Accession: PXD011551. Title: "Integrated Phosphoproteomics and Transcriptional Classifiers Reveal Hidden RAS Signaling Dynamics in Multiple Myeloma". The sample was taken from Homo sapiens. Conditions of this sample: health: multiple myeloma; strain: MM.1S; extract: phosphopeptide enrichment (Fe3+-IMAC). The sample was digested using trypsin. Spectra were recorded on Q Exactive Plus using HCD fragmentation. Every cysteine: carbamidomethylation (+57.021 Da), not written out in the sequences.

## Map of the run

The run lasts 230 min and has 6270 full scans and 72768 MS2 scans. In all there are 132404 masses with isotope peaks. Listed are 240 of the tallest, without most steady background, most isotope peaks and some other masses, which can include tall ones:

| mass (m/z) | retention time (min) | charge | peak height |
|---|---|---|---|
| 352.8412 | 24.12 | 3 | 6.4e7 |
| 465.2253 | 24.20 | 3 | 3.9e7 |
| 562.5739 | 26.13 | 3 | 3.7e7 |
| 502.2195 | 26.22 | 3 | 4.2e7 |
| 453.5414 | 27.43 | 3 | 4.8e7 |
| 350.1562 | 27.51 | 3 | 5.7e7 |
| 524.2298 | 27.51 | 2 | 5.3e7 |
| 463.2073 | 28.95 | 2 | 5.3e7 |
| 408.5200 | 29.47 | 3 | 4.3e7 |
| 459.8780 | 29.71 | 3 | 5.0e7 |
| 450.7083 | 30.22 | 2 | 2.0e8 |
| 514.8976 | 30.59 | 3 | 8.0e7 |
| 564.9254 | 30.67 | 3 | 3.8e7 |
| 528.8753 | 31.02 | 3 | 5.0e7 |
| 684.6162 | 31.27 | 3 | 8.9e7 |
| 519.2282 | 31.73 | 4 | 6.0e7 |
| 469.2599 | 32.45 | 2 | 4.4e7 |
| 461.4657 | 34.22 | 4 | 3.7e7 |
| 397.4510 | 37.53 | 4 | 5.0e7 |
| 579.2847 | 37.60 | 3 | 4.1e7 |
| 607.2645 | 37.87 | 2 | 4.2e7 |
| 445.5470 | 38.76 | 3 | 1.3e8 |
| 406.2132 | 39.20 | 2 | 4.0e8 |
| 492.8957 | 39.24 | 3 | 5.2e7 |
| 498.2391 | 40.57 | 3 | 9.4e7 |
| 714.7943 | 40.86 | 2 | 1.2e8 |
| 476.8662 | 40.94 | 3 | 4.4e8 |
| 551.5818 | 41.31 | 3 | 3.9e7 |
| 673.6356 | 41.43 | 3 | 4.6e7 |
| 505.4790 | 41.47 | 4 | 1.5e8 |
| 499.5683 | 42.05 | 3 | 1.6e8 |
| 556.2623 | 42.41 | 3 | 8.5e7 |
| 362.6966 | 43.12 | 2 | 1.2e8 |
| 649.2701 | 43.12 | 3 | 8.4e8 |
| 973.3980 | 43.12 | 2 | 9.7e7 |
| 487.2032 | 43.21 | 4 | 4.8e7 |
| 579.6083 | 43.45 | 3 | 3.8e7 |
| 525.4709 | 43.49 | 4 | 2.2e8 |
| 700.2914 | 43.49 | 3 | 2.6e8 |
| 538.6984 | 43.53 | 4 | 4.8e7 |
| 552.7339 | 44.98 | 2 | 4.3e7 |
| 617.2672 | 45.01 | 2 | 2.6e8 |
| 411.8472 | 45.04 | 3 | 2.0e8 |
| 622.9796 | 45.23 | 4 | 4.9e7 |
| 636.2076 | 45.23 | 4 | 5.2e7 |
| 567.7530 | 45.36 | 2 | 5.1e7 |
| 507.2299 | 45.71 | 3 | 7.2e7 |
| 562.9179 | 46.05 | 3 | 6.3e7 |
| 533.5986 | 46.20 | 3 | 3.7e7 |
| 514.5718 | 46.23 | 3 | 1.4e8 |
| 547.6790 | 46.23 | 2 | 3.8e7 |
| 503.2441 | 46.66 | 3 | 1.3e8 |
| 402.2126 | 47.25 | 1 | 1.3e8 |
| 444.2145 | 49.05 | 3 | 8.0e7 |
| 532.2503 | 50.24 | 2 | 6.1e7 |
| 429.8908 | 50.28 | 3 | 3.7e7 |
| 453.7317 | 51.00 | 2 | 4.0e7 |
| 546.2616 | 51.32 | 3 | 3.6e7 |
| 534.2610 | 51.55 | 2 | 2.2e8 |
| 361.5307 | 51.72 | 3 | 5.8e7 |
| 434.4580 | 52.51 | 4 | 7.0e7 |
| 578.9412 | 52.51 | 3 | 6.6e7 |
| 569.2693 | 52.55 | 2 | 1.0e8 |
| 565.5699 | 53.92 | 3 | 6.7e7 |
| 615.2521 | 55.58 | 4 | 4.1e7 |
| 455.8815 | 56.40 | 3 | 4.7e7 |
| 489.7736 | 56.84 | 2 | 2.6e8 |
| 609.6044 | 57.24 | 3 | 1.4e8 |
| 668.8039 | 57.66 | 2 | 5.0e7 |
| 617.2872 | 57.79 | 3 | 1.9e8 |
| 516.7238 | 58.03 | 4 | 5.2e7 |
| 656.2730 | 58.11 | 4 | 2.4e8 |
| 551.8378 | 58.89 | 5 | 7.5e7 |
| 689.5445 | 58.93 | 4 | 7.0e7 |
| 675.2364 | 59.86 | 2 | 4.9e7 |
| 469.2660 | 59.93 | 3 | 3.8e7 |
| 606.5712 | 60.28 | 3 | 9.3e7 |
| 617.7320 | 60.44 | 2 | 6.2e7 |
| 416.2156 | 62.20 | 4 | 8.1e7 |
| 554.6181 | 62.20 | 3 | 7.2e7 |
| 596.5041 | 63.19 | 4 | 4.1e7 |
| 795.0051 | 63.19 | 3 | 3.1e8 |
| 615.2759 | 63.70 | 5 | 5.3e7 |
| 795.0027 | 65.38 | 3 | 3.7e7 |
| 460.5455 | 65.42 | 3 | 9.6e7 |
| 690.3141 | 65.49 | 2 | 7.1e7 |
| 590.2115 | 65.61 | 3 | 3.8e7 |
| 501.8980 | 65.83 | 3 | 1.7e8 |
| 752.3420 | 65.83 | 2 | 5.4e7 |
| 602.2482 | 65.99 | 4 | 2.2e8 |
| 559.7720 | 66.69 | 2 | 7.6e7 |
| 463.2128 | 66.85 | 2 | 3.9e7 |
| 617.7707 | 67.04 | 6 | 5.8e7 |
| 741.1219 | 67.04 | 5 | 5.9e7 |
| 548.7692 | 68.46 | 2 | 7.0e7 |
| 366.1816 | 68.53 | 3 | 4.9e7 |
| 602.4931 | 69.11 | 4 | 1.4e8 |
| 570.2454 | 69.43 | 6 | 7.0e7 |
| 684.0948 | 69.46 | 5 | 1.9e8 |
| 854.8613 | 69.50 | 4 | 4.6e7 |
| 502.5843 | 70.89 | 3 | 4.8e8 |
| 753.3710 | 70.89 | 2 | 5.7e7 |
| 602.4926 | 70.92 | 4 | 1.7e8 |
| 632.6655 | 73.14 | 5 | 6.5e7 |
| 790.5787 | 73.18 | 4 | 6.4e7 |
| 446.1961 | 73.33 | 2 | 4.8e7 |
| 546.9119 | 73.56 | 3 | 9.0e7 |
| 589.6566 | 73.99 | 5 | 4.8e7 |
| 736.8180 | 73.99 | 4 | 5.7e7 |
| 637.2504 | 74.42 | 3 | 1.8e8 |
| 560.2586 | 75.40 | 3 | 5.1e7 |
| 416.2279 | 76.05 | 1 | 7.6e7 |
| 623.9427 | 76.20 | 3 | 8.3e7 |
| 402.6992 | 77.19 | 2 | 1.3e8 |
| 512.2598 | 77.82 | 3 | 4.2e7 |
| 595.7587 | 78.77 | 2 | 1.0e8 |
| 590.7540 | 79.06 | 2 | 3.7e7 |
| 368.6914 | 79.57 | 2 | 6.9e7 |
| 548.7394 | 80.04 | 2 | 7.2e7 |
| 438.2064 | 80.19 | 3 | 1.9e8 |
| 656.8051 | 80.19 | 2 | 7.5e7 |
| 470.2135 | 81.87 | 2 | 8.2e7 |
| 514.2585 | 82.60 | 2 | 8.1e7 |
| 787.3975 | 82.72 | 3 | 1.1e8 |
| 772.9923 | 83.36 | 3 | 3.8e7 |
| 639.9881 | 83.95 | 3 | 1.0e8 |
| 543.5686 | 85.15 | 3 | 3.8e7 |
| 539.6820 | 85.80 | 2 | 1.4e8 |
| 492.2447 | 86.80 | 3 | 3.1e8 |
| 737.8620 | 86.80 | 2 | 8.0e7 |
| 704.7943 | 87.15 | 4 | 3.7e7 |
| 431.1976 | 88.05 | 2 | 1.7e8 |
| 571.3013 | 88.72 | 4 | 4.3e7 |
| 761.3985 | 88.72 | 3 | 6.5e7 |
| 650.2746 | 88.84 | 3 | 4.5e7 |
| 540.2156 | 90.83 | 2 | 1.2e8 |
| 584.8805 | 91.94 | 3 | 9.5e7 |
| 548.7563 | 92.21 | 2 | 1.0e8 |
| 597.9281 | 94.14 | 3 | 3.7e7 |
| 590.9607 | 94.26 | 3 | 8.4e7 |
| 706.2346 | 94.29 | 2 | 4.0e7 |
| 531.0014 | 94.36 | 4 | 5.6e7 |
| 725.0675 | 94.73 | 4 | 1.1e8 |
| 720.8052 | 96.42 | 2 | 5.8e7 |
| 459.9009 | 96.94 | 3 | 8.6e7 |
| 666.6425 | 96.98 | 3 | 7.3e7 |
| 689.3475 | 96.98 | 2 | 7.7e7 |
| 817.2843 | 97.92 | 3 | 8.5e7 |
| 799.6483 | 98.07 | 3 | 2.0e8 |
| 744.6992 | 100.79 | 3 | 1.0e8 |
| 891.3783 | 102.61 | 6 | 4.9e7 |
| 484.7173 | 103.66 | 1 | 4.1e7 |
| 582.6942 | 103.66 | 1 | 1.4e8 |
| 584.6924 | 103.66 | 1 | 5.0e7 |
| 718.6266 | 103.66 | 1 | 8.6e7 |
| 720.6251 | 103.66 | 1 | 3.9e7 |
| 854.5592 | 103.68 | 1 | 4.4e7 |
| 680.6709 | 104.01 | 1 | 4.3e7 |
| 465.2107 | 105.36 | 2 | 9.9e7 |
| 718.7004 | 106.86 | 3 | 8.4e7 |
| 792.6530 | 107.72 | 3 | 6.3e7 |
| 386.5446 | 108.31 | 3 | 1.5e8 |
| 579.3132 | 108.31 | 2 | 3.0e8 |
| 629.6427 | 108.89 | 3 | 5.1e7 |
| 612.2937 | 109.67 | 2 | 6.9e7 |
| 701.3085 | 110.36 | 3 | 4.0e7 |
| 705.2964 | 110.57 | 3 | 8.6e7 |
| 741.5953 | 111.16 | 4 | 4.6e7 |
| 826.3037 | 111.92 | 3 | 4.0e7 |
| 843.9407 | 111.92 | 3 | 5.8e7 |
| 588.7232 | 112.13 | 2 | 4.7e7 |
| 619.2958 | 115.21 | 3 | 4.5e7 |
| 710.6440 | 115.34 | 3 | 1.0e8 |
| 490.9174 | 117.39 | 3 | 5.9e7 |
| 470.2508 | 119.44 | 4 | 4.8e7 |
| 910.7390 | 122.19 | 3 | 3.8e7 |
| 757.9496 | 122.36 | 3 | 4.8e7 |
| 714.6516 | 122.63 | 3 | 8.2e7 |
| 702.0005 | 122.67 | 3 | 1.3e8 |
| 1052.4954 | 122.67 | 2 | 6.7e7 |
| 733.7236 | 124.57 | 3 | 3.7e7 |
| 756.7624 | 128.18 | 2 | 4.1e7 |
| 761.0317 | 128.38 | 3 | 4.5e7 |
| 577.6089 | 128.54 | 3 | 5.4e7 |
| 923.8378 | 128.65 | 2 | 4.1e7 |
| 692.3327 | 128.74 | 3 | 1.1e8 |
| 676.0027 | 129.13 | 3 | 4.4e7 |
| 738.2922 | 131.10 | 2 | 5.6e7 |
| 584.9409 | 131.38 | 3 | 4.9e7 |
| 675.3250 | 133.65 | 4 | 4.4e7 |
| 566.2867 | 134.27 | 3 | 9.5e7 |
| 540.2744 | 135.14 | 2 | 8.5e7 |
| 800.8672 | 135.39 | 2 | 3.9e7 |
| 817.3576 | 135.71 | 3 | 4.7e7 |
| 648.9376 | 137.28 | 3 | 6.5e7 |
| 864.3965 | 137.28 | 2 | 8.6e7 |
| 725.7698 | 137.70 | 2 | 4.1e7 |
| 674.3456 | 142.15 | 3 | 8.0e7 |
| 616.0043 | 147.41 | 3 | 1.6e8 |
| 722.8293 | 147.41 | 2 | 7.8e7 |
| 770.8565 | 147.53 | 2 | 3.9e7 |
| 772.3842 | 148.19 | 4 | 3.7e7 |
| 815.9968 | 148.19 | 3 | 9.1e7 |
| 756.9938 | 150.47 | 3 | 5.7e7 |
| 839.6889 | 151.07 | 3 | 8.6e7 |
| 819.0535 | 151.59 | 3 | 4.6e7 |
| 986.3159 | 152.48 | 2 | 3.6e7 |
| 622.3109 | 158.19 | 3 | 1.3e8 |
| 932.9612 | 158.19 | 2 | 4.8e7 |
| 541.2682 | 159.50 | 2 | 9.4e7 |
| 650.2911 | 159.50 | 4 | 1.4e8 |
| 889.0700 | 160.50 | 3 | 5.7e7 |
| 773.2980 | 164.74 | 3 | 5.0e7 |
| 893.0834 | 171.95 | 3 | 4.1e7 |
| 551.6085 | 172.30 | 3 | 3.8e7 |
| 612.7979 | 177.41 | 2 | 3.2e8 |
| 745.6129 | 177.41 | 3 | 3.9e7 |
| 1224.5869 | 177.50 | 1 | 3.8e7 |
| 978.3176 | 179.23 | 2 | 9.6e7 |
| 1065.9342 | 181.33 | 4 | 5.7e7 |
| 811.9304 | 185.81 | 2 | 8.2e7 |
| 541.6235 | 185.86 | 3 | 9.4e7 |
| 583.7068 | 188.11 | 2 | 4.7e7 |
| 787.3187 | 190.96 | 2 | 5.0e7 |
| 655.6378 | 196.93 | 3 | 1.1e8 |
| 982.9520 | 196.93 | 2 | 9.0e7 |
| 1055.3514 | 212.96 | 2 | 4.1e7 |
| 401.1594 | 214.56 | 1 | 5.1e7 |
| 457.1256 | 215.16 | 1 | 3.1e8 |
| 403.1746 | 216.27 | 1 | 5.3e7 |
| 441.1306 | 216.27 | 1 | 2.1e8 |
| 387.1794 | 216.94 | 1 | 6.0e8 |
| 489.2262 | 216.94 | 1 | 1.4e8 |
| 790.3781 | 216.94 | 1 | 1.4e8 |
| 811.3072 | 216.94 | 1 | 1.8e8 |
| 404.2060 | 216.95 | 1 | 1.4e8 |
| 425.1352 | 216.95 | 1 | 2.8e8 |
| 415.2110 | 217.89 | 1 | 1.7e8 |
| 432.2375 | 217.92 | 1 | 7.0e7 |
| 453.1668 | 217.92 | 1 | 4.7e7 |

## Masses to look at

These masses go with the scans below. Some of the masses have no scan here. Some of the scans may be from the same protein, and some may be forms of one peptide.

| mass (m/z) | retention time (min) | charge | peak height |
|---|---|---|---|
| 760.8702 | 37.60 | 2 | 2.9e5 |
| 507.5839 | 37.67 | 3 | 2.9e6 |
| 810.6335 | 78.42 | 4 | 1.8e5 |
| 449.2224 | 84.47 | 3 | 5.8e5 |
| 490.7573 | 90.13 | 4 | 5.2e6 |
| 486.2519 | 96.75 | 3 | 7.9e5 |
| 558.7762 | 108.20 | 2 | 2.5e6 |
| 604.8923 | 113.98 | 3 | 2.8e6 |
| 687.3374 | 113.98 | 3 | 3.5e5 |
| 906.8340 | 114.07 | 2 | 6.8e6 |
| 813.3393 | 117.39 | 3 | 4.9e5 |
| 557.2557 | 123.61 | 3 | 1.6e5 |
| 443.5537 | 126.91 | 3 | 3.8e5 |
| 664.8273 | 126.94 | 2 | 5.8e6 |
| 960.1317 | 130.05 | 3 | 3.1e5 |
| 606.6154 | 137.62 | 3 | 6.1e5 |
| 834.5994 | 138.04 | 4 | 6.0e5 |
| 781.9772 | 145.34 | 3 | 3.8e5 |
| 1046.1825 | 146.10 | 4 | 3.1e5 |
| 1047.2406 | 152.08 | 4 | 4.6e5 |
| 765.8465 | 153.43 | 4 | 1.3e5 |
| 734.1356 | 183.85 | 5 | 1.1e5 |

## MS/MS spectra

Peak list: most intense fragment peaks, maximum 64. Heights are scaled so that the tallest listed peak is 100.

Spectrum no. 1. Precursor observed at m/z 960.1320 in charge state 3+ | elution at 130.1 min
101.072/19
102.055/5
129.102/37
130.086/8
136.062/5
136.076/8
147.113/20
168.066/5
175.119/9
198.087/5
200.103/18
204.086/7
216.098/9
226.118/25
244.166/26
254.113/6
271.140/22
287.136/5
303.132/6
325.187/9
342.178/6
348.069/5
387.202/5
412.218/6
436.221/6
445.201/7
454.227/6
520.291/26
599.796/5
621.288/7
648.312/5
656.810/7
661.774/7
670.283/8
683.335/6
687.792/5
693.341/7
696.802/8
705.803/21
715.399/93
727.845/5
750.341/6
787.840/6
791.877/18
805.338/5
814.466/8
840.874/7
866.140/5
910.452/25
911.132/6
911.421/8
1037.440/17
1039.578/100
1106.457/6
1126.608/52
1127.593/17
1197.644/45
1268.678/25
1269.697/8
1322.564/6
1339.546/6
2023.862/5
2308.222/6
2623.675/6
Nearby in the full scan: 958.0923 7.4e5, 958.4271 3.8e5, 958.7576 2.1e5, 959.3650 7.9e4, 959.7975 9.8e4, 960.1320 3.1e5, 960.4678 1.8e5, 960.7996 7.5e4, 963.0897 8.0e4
First choice: GASPNRS[Phospho]TSVSSQAAQAASPQVPATTTPK with an M+1 precursor, probability 35% or GASPNRSTS[Phospho]VSSQAAQAASPQVPATTTPK with an M+1 precursor, probability 20% or GASPNRST[Phospho]SVSSQAAQAASPQVPATTTPK with an M+1 precursor, probability 20% or GAS[Phospho]PNRSTSVSSQAAQAASPQVPATTTPK with an M+1 precursor, probability 15%
Protein: Dystonin (DST, Q03001)
Marked peaks (first sequence):
101.072 → a2
129.102 → y1-H2O
130.086 → y1-NH3
147.113 → y1
198.087 → b3-H2O
200.103 → internal QA
216.098 → b3
226.118 → internal PQ
244.166 → y2
271.140 → internal QAA
287.136 → internal SQA
303.132 → internal SSQ
325.187 → internal PQV
342.178 → internal AAQA
412.218 → internal SPQV
520.291 → y10^2
621.288 → b13-H3PO4^2
656.810 → b14-H3PO4^2
661.774 → b13-NH3^2
670.283 → b13^2
696.802 → b14-H2O^2
705.803 → b14^2
715.399 → y7
791.877 → b17-H3PO4^2
814.466 → y8
840.874 → b17^2
1037.440 → b10
1039.578 → y10
1106.457 → b11-H2O
1126.608 → y11
1197.644 → y12
1268.678 → y13

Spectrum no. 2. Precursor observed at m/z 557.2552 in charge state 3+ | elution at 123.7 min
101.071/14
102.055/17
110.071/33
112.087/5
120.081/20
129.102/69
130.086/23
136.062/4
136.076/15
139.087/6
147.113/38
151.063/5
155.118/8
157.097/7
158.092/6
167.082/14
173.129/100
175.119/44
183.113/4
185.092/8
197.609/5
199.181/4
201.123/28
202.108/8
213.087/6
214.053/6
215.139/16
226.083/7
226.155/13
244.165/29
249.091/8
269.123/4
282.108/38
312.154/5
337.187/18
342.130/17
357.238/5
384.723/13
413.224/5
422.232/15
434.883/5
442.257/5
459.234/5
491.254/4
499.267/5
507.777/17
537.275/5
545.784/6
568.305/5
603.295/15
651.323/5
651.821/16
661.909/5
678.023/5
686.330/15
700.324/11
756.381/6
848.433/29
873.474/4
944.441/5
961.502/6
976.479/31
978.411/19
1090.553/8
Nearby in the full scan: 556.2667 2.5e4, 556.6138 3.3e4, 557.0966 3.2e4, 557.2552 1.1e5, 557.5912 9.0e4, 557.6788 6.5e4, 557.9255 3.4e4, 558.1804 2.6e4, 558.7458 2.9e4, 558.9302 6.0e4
First choice: TVS[Phospho]PDEITTRPMDK, probability 99%
Protein: Outer kinetochore KNL1 complex subunit KNL1 (KNL1, Q8NG31)
Marked peaks:
102.055 → E immonium
112.087 → R-NH3 immonium
129.102 → y1-H2O
130.086 → y1-NH3
147.113 → y1
173.129 → a2
183.113 → b2-H2O
201.123 → b2
342.130 → internal PDE
434.883 → y11^3
537.275 → y9-NH3^2
545.784 → y9^2
603.295 → y10^2
651.821 → y11^2
686.330 → y12-H3PO4^2
848.433 → y7
961.502 → y8
1090.553 → y9

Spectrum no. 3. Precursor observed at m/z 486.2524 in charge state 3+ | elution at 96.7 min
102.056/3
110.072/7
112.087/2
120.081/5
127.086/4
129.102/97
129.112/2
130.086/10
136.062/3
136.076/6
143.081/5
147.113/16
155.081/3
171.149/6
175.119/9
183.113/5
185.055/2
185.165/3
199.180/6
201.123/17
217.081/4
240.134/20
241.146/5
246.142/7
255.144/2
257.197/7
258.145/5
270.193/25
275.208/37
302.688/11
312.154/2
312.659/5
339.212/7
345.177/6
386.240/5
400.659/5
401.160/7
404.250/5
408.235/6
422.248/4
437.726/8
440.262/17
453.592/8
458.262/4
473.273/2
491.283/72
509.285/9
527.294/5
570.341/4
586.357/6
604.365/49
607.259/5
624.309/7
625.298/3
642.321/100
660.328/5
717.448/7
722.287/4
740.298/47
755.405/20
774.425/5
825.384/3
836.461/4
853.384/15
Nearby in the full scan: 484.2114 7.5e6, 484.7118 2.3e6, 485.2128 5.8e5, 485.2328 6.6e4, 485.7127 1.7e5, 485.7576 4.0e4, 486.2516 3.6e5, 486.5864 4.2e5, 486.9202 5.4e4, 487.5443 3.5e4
First choice: RIS[Phospho]TSDILSEKK, probability 80% or RIST[Phospho]SDILSEKK, probability 15%
Protein: Zinc finger C3H1 domain-containing protein (ZFC3H1, O60293)
Marked peaks (first sequence):
102.056 → E immonium
112.087 → R-NH3 immonium
127.086 → b2-NH3^2
129.102 → y1-H2O
129.112 → a1
130.086 → y1-NH3
147.113 → y1
183.113 → internal LS-H2O
201.123 → internal LS
217.081 → internal SE
240.134 → internal EK-H2O
246.142 → y4^2
257.197 → y2-H2O
258.145 → internal EK
270.193 → b2
275.208 → y2
302.688 → y5^2
339.212 → b3-H3PO4
345.177 → internal SEK
386.240 → y3-H2O
404.250 → y3
440.262 → b4-H3PO4
453.592 → precursor-H3PO4^3
458.262 → internal LSEK
473.273 → y4-H2O
491.283 → y4
527.294 → b5-H3PO4
586.357 → y5-H2O
604.365 → y5
607.259 → b5-H2O
642.321 → b6-H3PO4
717.448 → y6
722.287 → b6-H2O
740.298 → b6
755.405 → b7-H3PO4
825.384 → a7
853.384 → b7

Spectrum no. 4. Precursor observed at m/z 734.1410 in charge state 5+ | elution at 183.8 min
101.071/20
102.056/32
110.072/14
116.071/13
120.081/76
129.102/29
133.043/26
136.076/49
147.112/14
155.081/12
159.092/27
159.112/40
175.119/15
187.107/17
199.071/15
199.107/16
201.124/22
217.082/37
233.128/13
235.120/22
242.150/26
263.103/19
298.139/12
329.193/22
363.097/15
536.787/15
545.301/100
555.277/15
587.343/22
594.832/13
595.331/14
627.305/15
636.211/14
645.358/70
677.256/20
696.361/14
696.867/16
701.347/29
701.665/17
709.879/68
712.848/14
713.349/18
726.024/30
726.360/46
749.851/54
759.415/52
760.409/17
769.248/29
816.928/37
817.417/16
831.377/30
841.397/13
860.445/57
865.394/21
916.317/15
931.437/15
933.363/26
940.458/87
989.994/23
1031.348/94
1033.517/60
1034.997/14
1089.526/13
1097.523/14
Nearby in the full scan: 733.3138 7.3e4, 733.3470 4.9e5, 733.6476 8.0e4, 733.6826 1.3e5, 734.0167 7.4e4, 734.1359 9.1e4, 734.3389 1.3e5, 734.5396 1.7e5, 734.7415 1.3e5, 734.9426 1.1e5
First choice: RGS[Phospho]DASDFDISEIQSVCSDVETVPQTHRPTPR, probability 75% or RGSDAS[Phospho]DFDISEIQSVCSDVETVPQTHRPTPR, probability 10%
Protein: Dystonin (DST, Q03001)
Marked peaks (first sequence):
101.071 → Q immonium
102.056 → E immonium
110.072 → H immonium
120.081 → F immonium
133.043 → C(cam) immonium
159.112 → internal SV-CO
175.119 → y1
187.107 → internal SV
199.071 → internal SE-H2O
199.107 → internal PT
201.124 → internal IS
217.082 → internal SE
242.150 → internal IQ
263.103 → internal DF
363.097 → internal CSD
536.787 → y9-NH3^2
545.301 → y9^2
594.832 → y10^2
595.331 → y10^2 M+1
627.305 → y16^3
636.211 → b6-H2O
645.358 → y11^2
709.879 → y12^2
759.415 → y13^2
769.248 → b7
816.928 → y14^2
860.445 → y15^2
916.317 → b8
933.363 → b9-H3PO4
940.458 → y16^2
989.994 → y17^2
1031.348 → b9
1033.517 → y18^2
1097.523 → y19^2

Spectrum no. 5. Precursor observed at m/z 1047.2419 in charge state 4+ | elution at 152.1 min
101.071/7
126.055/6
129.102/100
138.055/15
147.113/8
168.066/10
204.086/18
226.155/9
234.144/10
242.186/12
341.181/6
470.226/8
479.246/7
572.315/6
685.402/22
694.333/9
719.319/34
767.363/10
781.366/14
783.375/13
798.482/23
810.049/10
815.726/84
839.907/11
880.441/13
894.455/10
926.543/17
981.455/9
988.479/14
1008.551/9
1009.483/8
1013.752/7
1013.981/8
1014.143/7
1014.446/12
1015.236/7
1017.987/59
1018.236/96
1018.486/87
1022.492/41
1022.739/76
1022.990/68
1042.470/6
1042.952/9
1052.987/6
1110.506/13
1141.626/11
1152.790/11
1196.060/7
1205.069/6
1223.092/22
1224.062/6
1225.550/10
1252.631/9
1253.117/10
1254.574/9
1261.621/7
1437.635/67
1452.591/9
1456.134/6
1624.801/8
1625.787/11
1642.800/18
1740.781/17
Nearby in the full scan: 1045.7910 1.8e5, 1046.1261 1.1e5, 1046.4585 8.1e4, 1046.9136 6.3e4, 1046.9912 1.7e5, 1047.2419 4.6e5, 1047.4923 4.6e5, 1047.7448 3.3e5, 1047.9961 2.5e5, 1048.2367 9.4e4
First choice: LRSGSALLQSQSS[Phospho]TEDPKDEPAELKPDSEDLSSQSSASK with an M+1 precursor, probability 35% or LRSGSALLQSQS[Phospho]STEDPKDEPAELKPDSEDLSSQSSASK with an M+1 precursor, probability 30% or LRSGSALLQS[Phospho]QSSTEDPKDEPAELKPDSEDLSSQSSASK with an M+1 precursor, probability 15% or LRSGSALLQSQSST[Phospho]EDPKDEPAELKPDSEDLSSQSSASK with an M+1 precursor, probability 15%
Protein: E3 ubiquitin-protein ligase BRE1A (RNF20, Q5VTR2)
Marked peaks (first sequence):
101.071 → Q immonium
129.102 → y1-H2O
147.113 → y1
226.155 → internal PK
234.144 → y2
242.186 → internal LK
341.181 → internal DPK
470.226 → internal EDPK
479.246 → y5
572.315 → b6
685.402 → b7
694.333 → y7
719.319 → y14^2
781.366 → y8
783.375 → y15^2
798.482 → b8
815.726 → y23^3
839.907 → y16^2
894.455 → y9
926.543 → b9
988.479 → y19^2
1009.483 → y10
1022.492 → precursor-H3PO4^4
1022.739 → precursor-H3PO4^4 M+1
1022.990 → precursor-H3PO4^4 M+2
1042.470 → precursor-H2O^4
1052.987 → y20^2
1110.506 → y21^2
1141.626 → b11
1205.069 → b23-H3PO4^2
1223.092 → y23^2
1225.550 → y12
1261.621 → b24-H3PO4^2
1437.635 → y14
1642.800 → b16-H3PO4
1740.781 → b16

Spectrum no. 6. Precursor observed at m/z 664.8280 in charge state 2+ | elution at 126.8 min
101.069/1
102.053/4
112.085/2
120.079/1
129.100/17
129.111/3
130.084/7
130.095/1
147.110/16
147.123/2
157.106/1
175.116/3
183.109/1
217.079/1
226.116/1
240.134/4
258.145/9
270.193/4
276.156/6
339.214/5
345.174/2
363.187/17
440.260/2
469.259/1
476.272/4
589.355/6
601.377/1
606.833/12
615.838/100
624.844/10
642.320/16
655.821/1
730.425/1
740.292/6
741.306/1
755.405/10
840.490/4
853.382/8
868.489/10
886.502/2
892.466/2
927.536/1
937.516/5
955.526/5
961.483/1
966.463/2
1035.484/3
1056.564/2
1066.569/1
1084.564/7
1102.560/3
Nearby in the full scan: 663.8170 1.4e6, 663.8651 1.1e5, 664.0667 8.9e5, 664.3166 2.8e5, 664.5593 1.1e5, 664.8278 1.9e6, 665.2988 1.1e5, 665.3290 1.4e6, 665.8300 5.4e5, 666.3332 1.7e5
First choice: RIS[Phospho]TSDILSEK, probability 95%
Protein: Zinc finger C3H1 domain-containing protein (ZFC3H1, O60293)
Marked peaks:
130.084 → y1-NH3
258.145 → y2-H2O
270.193 → b2
276.156 → y2
339.214 → b3-H3PO4
345.174 → y3-H2O
363.187 → y3
440.260 → b4-H3PO4
476.272 → y4
589.355 → y5
615.838 → precursor-H3PO4^2
642.320 → b6-H3PO4
655.821 → precursor-H2O^2
740.292 → b6
755.405 → b7-H3PO4
853.382 → b7
868.489 → b8-H3PO4
892.466 → y8
955.526 → b9-H3PO4
961.483 → y9-H3PO4
966.463 → b8
1035.484 → b9-H2O
1084.564 → b10-H3PO4

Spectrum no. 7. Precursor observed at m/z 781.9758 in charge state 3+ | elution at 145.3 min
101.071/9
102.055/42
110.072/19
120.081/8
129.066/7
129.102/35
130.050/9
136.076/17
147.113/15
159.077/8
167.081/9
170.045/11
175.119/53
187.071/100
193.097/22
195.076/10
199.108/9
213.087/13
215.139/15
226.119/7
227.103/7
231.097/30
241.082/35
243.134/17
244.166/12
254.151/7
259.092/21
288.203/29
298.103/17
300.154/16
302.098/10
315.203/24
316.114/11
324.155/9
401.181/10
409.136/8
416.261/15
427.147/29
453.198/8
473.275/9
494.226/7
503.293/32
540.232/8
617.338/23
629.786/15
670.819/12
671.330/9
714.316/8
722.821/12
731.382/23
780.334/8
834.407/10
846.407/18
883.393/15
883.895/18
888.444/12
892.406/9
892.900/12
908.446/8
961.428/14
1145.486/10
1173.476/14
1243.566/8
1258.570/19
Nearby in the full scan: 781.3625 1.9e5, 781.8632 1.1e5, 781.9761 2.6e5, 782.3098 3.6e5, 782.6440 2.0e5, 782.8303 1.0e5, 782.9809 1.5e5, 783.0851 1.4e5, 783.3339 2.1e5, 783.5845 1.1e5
First choice: EEGELEDGEIS[Phospho]DDDNNSQIR, probability 99%
Protein: Zinc finger C3H1 domain-containing protein (ZFC3H1, O60293)
Marked peaks:
101.071 → Q immonium
102.055 → a1
159.077 → internal EG-CO
175.119 → y1
187.071 → internal EG
215.139 → internal EL-CO
231.097 → a2
241.082 → b2-H2O
243.134 → internal EL
259.092 → b2
288.203 → y2
298.103 → b3-H2O
300.154 → internal GEL
302.098 → internal EDG
316.114 → b3
416.261 → y3
427.147 → b4-H2O
503.293 → y4
540.232 → b5-H2O
617.338 → y5
629.786 → y11-H3PO4^2
722.821 → y13-H3PO4^2
731.382 → y6
780.334 → y14-H3PO4^2
846.407 → y7
961.428 → y8
1145.486 → y10-H3PO4
1258.570 → y11-H3PO4

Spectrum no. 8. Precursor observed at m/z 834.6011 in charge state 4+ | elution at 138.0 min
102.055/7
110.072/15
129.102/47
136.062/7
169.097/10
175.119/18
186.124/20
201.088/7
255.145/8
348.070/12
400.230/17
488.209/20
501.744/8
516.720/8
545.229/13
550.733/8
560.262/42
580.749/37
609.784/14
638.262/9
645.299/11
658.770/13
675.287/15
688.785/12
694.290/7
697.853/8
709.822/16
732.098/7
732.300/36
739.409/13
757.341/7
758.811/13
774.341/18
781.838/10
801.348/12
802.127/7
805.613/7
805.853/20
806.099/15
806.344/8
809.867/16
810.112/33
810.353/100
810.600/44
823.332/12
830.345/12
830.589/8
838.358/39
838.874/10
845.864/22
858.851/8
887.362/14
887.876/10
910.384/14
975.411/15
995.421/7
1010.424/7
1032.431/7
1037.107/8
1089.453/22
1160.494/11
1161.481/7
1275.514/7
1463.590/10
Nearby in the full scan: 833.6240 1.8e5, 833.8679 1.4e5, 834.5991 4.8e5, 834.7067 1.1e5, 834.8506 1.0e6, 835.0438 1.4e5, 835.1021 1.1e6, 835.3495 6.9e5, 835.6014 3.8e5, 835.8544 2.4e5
First choice: KGS[Phospho]TFRPMDTDAEEAGVSTDAGGHYDCPQR, probability 80% or KGST[Phospho]FRPMDTDAEEAGVSTDAGGHYDCPQR, probability 15%
Protein: Discoidin, CUB and LCCL domain-containing protein 1 (DCBLD1, Q8N8Z6)
Marked peaks (first sequence):
102.055 → E immonium
110.072 → H immonium
169.097 → b2-NH3
175.119 → y1
186.124 → b2
201.088 → internal AE
255.145 → b3-H3PO4
400.230 → y3
488.209 → y7^2
501.744 → b9-H3PO4^2
516.720 → y8^2
545.229 → y9^2
550.733 → b9^2
560.262 → y4
580.749 → y10^2
609.784 → b11-H3PO4^2
638.262 → y11^2
645.299 → b12-H3PO4^2
658.770 → b11^2
675.287 → y5
688.785 → y12^2
694.290 → b12^2
709.822 → b13-H3PO4^2
732.300 → y13^2
757.341 → b6
758.811 → b13^2
774.341 → b14-H3PO4^2
781.838 → y14^2
801.348 → y15-H2O^2
809.867 → b15-H3PO4^2
810.112 → precursor-H3PO4^4
810.353 → y15^2
823.332 → b14^2
830.345 → precursor-NH3^4
830.589 → precursor-NH3^4 M+1
838.358 → y6
845.864 → y16^2
858.851 → b15^2
887.362 → b16^2
910.384 → y17^2
975.411 → y7
1010.424 → y19^2
1032.431 → y8
1089.453 → y9
1160.494 → y10
1275.514 → y11
1463.590 → y13

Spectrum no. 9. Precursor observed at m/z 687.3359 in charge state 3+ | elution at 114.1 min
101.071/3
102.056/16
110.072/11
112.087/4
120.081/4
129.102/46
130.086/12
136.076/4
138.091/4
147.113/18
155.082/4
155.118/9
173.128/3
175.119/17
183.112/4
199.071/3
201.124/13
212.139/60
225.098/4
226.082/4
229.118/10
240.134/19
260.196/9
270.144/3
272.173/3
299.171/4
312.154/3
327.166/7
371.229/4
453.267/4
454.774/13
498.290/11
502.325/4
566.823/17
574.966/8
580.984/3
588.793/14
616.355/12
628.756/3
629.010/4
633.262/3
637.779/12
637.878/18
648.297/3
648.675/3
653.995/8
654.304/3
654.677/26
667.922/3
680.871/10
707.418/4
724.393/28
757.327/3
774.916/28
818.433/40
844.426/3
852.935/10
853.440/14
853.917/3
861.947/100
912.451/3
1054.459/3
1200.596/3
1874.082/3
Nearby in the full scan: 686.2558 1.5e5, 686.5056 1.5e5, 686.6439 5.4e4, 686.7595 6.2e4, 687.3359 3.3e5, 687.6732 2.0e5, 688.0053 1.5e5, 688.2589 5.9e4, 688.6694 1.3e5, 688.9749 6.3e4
First choice: GS[Phospho]ISSTSEVHSPPNVGLRR, probability 90% or GSIS[Phospho]STSEVHSPPNVGLRR, probability 5%
Protein: PH-interacting protein (PHIP, Q8WWQ0)
Marked peaks (first sequence):
102.056 → E immonium
110.072 → H immonium
112.087 → R-NH3 immonium
173.128 → internal IS-CO
175.119 → y1
183.112 → internal IS-H2O
201.124 → internal IS
225.098 → internal HS
229.118 → internal EV
240.134 → b3-H3PO4
327.166 → b4-H3PO4
454.774 → y8^2
498.290 → y9^2
566.823 → y10^2
574.966 → y16^3
616.355 → y11^2
654.677 → precursor-H3PO4^3
680.871 → y12^2
724.393 → y13^2
774.916 → y14^2
818.433 → y15^2
852.935 → y16-H2O^2
853.440 → y16-NH3^2
861.947 → y16^2

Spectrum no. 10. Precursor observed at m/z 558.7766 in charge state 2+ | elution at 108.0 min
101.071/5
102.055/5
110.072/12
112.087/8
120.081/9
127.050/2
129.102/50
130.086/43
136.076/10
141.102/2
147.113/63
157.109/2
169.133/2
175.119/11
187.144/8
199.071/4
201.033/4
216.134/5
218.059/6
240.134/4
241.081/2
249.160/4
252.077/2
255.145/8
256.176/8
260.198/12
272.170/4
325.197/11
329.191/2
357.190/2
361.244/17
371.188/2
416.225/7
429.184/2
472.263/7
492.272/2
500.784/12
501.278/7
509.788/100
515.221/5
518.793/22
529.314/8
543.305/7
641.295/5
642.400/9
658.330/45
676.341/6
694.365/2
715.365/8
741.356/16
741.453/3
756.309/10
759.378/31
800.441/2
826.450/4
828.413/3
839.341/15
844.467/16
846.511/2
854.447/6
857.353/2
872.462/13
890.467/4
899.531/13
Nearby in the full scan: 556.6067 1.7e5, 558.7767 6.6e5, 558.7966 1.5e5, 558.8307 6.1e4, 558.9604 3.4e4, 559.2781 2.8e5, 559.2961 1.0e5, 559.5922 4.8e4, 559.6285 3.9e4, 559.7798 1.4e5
First choice: RVS[Phospho]FADTIK, probability 99%
Protein: Outer kinetochore KNL1 complex subunit KNL1 (KNL1, Q8NG31)
Marked peaks:
112.087 → R-NH3 immonium
120.081 → F immonium
129.102 → y1-H2O
130.086 → y1-NH3
147.113 → y1
256.176 → b2
260.198 → y2
325.197 → b3-H3PO4
361.244 → y3
429.184 → b7^2
472.263 → b4-H3PO4
509.788 → precursor-H3PO4^2
543.305 → b5-H3PO4
658.330 → b6-H3PO4
756.309 → b6
759.378 → b7-H3PO4
839.341 → b7-H2O
857.353 → b7
872.462 → b8-H3PO4

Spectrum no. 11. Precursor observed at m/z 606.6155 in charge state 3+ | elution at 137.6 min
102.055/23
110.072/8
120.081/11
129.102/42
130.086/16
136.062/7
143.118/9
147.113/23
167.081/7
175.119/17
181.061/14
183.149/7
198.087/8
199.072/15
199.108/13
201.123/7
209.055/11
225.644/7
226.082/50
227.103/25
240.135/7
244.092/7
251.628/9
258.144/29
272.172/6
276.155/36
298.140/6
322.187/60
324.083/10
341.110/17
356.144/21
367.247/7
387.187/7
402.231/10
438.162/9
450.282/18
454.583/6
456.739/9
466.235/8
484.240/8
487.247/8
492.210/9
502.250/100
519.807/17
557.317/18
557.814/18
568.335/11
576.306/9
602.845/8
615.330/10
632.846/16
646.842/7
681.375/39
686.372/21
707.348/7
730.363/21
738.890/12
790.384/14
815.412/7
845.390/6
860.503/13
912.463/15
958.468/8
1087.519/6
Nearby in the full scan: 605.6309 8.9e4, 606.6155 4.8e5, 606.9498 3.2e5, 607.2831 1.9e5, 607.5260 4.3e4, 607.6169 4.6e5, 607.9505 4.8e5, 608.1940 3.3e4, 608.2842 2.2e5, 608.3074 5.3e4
First choice: ENDPLRT[Phospho]PEALPEEK, probability 99%
Protein: Zinc finger C3H1 domain-containing protein (ZFC3H1, O60293)
Marked peaks:
102.055 → a1
129.102 → y1-H2O
130.086 → y1-NH3
147.113 → y1
199.108 → internal PE-CO
226.082 → b2-H2O
227.103 → internal PE
244.092 → b2
251.628 → y4^2
258.144 → y2-H2O
276.155 → y2
298.140 → internal PEA
341.110 → b3-H2O
356.144 → internal PEE
367.247 → internal PLR
387.187 → y3-H2O
438.162 → b4-H2O
456.739 → y8^2
484.240 → y4-H2O
487.247 → y12^3
502.250 → y4
576.306 → y10-H3PO4^2
615.330 → y5
632.846 → y11-H3PO4^2
681.375 → y12-H3PO4^2
686.372 → y6
707.348 → b6-H2O
730.363 → y12^2
738.890 → y13-H3PO4^2
815.412 → y7
912.463 → y8

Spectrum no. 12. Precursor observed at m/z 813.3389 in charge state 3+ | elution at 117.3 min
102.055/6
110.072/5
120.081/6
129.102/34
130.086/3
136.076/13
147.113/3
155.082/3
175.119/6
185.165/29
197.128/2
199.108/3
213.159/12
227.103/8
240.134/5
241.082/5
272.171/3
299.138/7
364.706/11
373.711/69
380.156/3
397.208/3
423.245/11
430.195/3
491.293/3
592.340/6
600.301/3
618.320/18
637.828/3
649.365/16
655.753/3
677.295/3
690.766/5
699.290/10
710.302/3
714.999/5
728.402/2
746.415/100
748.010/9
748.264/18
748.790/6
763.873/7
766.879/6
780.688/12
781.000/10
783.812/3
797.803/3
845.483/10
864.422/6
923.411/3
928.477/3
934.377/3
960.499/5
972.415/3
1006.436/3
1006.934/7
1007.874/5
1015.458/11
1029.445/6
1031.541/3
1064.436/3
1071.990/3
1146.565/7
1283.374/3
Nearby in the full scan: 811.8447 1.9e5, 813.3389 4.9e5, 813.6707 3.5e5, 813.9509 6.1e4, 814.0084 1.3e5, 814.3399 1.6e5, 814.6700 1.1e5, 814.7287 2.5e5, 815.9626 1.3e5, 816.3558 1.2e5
First choice: VLS[Phospho]DS[Phospho]EDEEKDADVPGTSTRK, probability 99%
Protein: PH-interacting protein (PHIP, Q8WWQ0)
Marked peaks:
102.055 → E immonium
129.102 → y1-H2O
130.086 → y1-NH3
147.113 → y1
155.082 → internal PG
185.165 → a2
197.128 → internal VP
213.159 → b2
364.706 → y7-H2O^2
373.711 → y7^2
380.156 → b3
397.208 → b4-H3PO4
423.245 → y8^2
430.195 → internal KDAD
491.293 → y4
592.340 → y5
649.365 → y6
690.766 → b12-H3PO4^2
728.402 → y7-H2O
746.415 → y7
766.879 → y14^2
797.803 → b14-H3PO4^2
845.483 → y8
960.499 → y9
972.415 → y17^2
1031.541 → y10
1064.436 → y19-H3PO4^2
1146.565 → y11

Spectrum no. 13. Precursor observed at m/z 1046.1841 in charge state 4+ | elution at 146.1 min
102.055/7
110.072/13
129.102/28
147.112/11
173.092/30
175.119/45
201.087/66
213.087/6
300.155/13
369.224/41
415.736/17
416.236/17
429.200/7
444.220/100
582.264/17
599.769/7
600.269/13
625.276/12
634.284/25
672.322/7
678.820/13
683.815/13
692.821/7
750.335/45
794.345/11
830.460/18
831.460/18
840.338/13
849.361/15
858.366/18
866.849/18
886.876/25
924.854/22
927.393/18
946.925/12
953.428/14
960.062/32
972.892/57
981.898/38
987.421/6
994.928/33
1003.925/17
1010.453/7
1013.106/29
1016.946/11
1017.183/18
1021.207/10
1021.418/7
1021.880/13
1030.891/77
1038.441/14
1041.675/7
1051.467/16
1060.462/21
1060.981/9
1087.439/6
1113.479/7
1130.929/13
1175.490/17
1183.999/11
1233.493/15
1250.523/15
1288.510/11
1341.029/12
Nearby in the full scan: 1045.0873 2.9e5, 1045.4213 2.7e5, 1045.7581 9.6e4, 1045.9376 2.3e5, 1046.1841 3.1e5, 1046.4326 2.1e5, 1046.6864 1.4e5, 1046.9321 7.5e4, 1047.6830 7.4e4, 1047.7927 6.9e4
First choice: AEVEKDSGHGSTSVDSEGFSIPDTGSHCSSEYAASS[Phospho]PGDR with an M+2 precursor, probability 65% or AEVEKDSGHGSTSVDSEGFSIPDTGSHCSSEYAAS[Phospho]SPGDR with an M+2 precursor, probability 20%
Protein: Mismatch repair endonuclease PMS2 (PMS2, P54278)
Marked peaks (first sequence):
102.055 → E immonium
110.072 → H immonium
173.092 → a2
175.119 → y1
201.087 → b2
213.087 → internal PD
300.155 → b3
429.200 → b4
444.220 → y4
599.769 → b12^2
600.269 → y6-H3PO4
634.284 → b13-H2O^2
672.322 → b6
683.815 → b14-H2O^2
692.821 → b14^2
750.335 → b15^2
840.338 → y8
849.361 → b17-H2O^2
858.366 → b17^2
886.876 → b18^2
924.854 → y17^2
953.428 → b9
981.898 → y19-H3PO4^2
994.928 → b20-H2O^2
1003.925 → b20^2
1010.453 → b10
1021.880 → y19-H2O^2
1030.891 → y19^2
1038.441 → y20-H3PO4^2
1051.467 → b21-H2O^2
1060.462 → b21^2
1087.439 → y20^2
1130.929 → y21^2
1183.999 → y23-H3PO4^2
1288.510 → y24-H2O^2
1341.029 → y25^2

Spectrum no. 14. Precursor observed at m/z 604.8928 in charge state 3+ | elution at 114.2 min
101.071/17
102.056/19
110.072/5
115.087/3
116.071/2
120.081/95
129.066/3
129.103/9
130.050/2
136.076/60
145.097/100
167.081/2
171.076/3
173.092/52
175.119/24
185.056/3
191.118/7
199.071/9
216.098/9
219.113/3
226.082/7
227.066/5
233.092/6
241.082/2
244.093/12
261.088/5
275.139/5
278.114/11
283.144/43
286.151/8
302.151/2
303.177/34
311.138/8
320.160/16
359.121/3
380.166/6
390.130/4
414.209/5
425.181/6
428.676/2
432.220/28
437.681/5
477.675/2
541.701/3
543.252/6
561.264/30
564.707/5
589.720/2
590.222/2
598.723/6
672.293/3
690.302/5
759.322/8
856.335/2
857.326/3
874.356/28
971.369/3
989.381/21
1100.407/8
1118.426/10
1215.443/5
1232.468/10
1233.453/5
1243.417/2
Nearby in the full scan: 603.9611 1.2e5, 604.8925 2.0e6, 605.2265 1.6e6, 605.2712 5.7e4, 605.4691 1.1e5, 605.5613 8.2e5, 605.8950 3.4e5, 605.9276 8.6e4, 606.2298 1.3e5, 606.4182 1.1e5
First choice: TAFYNEDDS[Phospho]EEEQR, probability 99%
Protein: PH-interacting protein (PHIP, Q8WWQ0)
Marked peaks:
101.071 → Q immonium
102.056 → E immonium
120.081 → F immonium
136.076 → Y immonium
145.097 → a2
173.092 → b2
175.119 → y1
191.118 → internal AF-CO
216.098 → internal NE-CO
219.113 → internal AF
226.082 → internal NE-H2O
244.093 → internal NE
278.114 → internal YN
283.144 → internal FY-CO
286.151 → y2-NH3
302.151 → b3-H2O
303.177 → y2
311.138 → internal FY
320.160 → b3
359.121 → internal NED
380.166 → y6-H3PO4^2
414.209 → y3-H2O
425.181 → internal FYN
432.220 → y3
437.681 → y7-H3PO4^2
543.252 → y4-H2O
561.264 → y4
672.293 → y5-H2O
690.302 → y5
759.322 → y6-H3PO4
874.356 → y7-H3PO4
989.381 → y8-H3PO4
1118.426 → y9-H3PO4
1232.468 → y10-H3PO4

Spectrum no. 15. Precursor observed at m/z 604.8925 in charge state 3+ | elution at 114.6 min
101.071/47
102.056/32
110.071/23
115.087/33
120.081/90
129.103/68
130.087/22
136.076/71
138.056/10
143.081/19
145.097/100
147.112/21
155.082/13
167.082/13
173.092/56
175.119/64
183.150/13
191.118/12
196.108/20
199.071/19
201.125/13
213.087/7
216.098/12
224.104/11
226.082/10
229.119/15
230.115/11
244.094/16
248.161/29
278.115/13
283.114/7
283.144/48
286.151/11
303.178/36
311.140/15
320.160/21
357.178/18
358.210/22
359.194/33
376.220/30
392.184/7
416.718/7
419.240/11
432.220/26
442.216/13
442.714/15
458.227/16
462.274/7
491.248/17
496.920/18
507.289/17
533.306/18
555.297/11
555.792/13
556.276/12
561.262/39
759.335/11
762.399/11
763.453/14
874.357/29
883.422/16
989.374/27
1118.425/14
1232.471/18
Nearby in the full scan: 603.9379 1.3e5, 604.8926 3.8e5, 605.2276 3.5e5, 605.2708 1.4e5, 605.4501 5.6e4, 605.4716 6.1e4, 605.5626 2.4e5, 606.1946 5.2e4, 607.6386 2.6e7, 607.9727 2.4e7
Same precursor as scan 14 and at about the same time. Recurring here: scan 14's b2, b3, y1, y2, y3 and y4.
First choice: TAFYNEDDS[Phospho]EEEQR, probability 99%
Protein: PH-interacting protein (PHIP, Q8WWQ0)
Marked peaks:
101.071 → Q immonium
102.056 → E immonium
120.081 → F immonium
136.076 → Y immonium
145.097 → a2
155.082 → b2-H2O
173.092 → b2
175.119 → y1
216.098 → internal NE-CO
226.082 → internal NE-H2O
244.094 → internal NE
278.115 → internal YN
283.144 → internal FY-CO
286.151 → y2-NH3
303.178 → y2
311.140 → internal FY
320.160 → b3
432.220 → y3
561.262 → y4
874.357 → y7-H3PO4
989.374 → y8-H3PO4
1118.425 → y9-H3PO4
1232.471 → y10-H3PO4

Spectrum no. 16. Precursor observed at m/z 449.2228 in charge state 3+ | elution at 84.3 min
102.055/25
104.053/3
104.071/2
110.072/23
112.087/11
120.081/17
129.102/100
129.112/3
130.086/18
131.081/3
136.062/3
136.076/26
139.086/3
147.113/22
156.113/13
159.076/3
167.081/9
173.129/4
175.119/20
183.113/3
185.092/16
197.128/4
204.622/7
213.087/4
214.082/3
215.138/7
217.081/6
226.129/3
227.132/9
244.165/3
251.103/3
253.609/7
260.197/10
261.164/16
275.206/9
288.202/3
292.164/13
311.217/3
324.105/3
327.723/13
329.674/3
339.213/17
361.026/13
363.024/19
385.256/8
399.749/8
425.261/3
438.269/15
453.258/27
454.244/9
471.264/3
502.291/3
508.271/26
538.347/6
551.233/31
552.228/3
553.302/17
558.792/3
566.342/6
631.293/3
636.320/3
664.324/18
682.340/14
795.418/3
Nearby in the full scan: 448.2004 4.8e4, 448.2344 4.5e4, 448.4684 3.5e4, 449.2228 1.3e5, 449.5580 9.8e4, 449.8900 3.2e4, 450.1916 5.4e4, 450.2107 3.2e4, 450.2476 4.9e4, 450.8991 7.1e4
First choice: RS[Phospho]LNLEDYKK, probability 99%
Protein: RNA polymerase-associated protein RTF1 homolog (RTF1, Q92541)
Marked peaks:
102.055 → E immonium
112.087 → R-NH3 immonium
129.102 → y1-H2O
129.112 → a1
130.086 → y1-NH3
136.076 → Y immonium
147.113 → y1
226.129 → b2-H3PO4
227.132 → b4-H3PO4^2
275.206 → y2
324.105 → b2
339.213 → b3-H3PO4
438.269 → y3
453.258 → b4-H3PO4
551.233 → b4
553.302 → y4
566.342 → b5-H3PO4
636.320 → a5
664.324 → b5
682.340 → y5
795.418 → y6

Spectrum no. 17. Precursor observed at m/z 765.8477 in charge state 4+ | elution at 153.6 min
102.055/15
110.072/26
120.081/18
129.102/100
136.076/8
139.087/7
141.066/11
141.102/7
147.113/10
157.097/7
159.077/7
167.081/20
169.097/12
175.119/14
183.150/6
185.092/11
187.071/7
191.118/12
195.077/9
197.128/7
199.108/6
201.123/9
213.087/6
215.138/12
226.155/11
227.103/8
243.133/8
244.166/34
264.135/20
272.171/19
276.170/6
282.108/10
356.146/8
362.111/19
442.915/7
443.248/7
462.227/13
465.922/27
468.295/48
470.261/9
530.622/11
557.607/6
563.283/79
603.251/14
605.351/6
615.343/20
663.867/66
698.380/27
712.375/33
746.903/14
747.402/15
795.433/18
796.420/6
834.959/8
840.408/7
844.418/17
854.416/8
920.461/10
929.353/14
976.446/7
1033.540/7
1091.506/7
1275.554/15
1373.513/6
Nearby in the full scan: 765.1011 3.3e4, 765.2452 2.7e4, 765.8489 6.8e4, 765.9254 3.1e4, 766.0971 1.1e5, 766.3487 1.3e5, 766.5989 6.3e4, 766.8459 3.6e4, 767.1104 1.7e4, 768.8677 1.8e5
First choice: AFKPEETS[Phospho]SNSDPPS[Phospho]PPVLNNSHPVPR, probability 25% or AFKPEETSS[Phospho]NSDPPS[Phospho]PPVLNNSHPVPR, probability 20% or AFKPEETSSNS[Phospho]DPPS[Phospho]PPVLNNSHPVPR, probability 20% or AFKPEET[Phospho]SSNSDPPS[Phospho]PPVLNNSHPVPR, probability 20%
Protein: Zinc finger C3H1 domain-containing protein (ZFC3H1, O60293)
Marked peaks (first sequence):
102.055 → E immonium
110.072 → H immonium
120.081 → F immonium
175.119 → y1
185.092 → internal DP-CO
191.118 → a2
197.128 → internal PV
199.108 → internal PE-CO
213.087 → internal DP
226.155 → internal KP
227.103 → internal PE
272.171 → y2
276.170 → internal FK
356.146 → internal PEE
362.111 → internal PPS[Phospho]
442.915 → y12^3
443.248 → y12^3 M+1
468.295 → y4
563.283 → y15^3
605.351 → y5
615.343 → y11^2
663.867 → y12^2
698.380 → y13-H3PO4^2
746.903 → y14-H3PO4^2
747.402 → y14-H3PO4^2 M+1
795.433 → y15-H3PO4^2
844.418 → y15^2
920.461 → y8
1033.540 → y9
1275.554 → b12-H3PO4
1373.513 → b12

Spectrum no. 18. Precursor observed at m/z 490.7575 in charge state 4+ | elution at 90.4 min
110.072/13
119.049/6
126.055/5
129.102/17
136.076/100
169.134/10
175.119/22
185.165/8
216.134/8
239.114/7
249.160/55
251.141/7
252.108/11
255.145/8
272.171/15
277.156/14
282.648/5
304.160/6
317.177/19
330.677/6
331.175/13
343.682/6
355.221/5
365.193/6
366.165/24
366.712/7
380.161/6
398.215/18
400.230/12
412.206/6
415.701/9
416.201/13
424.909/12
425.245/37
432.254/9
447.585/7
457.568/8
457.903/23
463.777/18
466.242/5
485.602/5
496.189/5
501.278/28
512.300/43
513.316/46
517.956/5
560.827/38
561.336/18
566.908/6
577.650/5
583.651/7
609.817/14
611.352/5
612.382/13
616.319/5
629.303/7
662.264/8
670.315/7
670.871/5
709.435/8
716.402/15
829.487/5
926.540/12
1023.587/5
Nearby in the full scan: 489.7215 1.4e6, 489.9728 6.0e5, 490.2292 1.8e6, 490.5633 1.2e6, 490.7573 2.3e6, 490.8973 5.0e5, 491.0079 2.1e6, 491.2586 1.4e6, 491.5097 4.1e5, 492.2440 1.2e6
First choice: AGSRPS[Phospho]TAKPSKIPTPQR with an M+1 precursor, probability 20% or AGSRPST[Phospho]AKPSKIPTPQR with an M+1 precursor, probability 10% or AGS[Phospho]RPSTAKPSKIPTPQR with an M+1 precursor, probability 10%
Protein: Dystonin (DST, Q03001), if the peptide is right
Marked peaks (first sequence):
175.119 → y1
251.141 → y4^2
400.230 → y3
463.777 → y8^2
501.278 → y4
512.300 → y9^2
926.540 → y8
1023.587 → y9

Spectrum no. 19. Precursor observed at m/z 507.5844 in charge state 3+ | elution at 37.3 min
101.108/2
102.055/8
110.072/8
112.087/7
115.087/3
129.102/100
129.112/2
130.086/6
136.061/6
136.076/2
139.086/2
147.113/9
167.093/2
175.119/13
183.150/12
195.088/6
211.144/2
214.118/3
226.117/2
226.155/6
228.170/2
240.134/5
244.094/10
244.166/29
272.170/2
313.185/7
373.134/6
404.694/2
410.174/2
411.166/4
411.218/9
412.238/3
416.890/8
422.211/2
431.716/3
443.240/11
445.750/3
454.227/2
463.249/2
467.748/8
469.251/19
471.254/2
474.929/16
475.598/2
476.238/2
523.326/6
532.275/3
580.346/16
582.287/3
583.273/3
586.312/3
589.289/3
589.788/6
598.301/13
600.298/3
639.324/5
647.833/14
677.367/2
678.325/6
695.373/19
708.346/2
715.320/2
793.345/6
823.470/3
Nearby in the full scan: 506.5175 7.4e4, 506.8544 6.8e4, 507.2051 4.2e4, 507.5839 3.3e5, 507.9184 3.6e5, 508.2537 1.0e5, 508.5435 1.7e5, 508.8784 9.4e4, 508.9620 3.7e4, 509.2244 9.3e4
First choice: KVNEEKDGPIS[Phospho]PK, probability 99%
Protein: PH-interacting protein (PHIP, Q8WWQ0)
Marked peaks:
101.108 → a1
102.055 → E immonium
129.102 → y1-H2O
130.086 → y1-NH3
147.113 → y1
211.144 → b2-NH3
226.155 → y2-H2O
228.170 → b2
244.166 → y2
313.185 → y3-H3PO4
373.134 → internal NEE
411.166 → y3
412.238 → y8-H3PO4^2
422.211 → b7^2
454.227 → b4-NH3
471.254 → b4
474.929 → precursor-H3PO4^3
523.326 → y5-H3PO4
580.346 → y6-H3PO4
582.287 → b5-H2O
583.273 → b5-NH3
598.301 → y11-H3PO4^2
600.298 → b5
647.833 → y12-H3PO4^2
678.325 → y6
695.373 → y7-H3PO4
793.345 → y7
823.470 → y8-H3PO4

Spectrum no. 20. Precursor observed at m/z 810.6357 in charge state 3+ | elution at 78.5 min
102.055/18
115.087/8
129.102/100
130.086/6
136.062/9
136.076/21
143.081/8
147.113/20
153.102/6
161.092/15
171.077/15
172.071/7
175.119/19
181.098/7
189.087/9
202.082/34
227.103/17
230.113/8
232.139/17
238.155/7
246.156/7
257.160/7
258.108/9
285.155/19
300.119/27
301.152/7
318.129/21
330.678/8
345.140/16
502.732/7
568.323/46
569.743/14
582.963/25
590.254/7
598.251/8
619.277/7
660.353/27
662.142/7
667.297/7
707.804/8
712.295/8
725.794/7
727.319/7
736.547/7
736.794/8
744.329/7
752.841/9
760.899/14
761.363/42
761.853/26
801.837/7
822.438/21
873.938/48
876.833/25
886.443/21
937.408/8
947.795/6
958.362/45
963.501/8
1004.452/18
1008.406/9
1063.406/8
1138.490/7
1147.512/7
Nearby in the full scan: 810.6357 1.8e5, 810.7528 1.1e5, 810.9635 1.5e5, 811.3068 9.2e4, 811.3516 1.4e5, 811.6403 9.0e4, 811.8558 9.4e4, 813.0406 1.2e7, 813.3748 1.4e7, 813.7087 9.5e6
First choice: TSEVYS[Phospho]DDEEEEEDDKSSEK, probability 85%
Protein: RNA polymerase-associated protein RTF1 homolog (RTF1, Q92541)
Marked peaks:
102.055 → E immonium
129.102 → y1-H2O
130.086 → y1-NH3
136.076 → Y immonium
147.113 → y1
161.092 → a2
171.077 → b2-H2O
189.087 → b2
300.119 → b3-H2O
318.129 → b3
598.251 → y10^2
876.833 → y15-H3PO4^2
937.408 → y8
958.362 → y16-H3PO4^2

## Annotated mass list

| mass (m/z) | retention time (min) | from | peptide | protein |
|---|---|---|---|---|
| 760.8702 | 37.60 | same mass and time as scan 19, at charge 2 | KVNEEKDGPIS[Phospho]PK | PHIP |
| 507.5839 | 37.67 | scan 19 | KVNEEKDGPIS[Phospho]PK | PHIP |
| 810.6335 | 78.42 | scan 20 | TSEVYS[Phospho]DDEEEEEDDKSSEK | RTF1 |
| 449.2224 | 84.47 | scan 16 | RS[Phospho]LNLEDYKK | RTF1 |
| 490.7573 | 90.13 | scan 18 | AGSRPS[Phospho]TAKPSKIPTPQR with an M+1 precursor (only a guess) | DST, if the peptide is right |
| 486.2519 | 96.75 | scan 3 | RIS[Phospho]TSDILSEKK (site uncertain) | ZFC3H1 |
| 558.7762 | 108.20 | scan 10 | RVS[Phospho]FADTIK | KNL1 |
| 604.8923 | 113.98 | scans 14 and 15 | TAFYNEDDS[Phospho]EEEQR | PHIP |
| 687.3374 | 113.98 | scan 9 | GS[Phospho]ISSTSEVHSPPNVGLRR (site uncertain) | PHIP |
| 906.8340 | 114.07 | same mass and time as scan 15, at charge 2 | TAFYNEDDS[Phospho]EEEQR | PHIP |
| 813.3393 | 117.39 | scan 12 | VLS[Phospho]DS[Phospho]EDEEKDADVPGTSTRK | PHIP |
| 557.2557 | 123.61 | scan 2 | TVS[Phospho]PDEITTRPMDK | KNL1 |
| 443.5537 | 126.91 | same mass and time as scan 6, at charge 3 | RIS[Phospho]TSDILSEK | ZFC3H1 |
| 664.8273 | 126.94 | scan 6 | RIS[Phospho]TSDILSEK | ZFC3H1 |
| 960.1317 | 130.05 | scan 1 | GASPNRS[Phospho]TSVSSQAAQAASPQVPATTTPK with an M+1 precursor (site uncertain) | DST |
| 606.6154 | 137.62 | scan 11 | ENDPLRT[Phospho]PEALPEEK | ZFC3H1 |
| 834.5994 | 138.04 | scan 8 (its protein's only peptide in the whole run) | KGS[Phospho]TFRPMDTDAEEAGVSTDAGGHYDCPQR (site uncertain) | DCBLD1 (rests on one peptide) |
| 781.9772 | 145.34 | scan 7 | EEGELEDGEIS[Phospho]DDDNNSQIR | ZFC3H1 |
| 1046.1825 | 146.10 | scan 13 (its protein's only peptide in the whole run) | AEVEKDSGHGSTSVDSEGFSIPDTGSHCSSEYAASS[Phospho]PGDR with an M+2 precursor (site uncertain) | PMS2 (rests on one peptide) |
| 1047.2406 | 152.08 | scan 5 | LRSGSALLQSQSS[Phospho]TEDPKDEPAELKPDSEDLSSQSSASK with an M+1 precursor (site uncertain) | RNF20 |
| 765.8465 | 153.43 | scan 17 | AFKPEETS[Phospho]SNSDPPS[Phospho]PPVLNNSHPVPR (site uncertain) | ZFC3H1 |
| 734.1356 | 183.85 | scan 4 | RGS[Phospho]DASDFDISEIQSVCSDVETVPQTHRPTPR (site uncertain) | DST |

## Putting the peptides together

- Scans 1 and 4: 2 peptides of Dystonin (DST, Q03001). These scans cover residues 7414-7442 and 7508-7539 of its 7570 residues. Scan 18 may belong here too.
- Scans 2 and 10: 2 peptides of Outer kinetochore KNL1 complex subunit KNL1 (KNL1, Q8NG31). These scans cover residues 58-66 and 954-967 of its 2342 residues.
- Scans 3, 6, 7, 11 and 17: 5 peptides of Zinc finger C3H1 domain-containing protein (ZFC3H1, O60293). These scans cover residues 18-37, 350-361, 641-667 and 760-774 of its 1989 residues.
- Scans 9, 12, 14, 15 and 19: 4 peptides of PH-interacting protein (PHIP, Q8WWQ0). These scans cover residues 673-691, 901-913, 1279-1299 and 1775-1788 of its 1821 residues.
- Scans 16 and 20: 2 peptides of RNA polymerase-associated protein RTF1 homolog (RTF1, Q92541). These scans cover residues 308-327 and 696-705 of its 710 residues.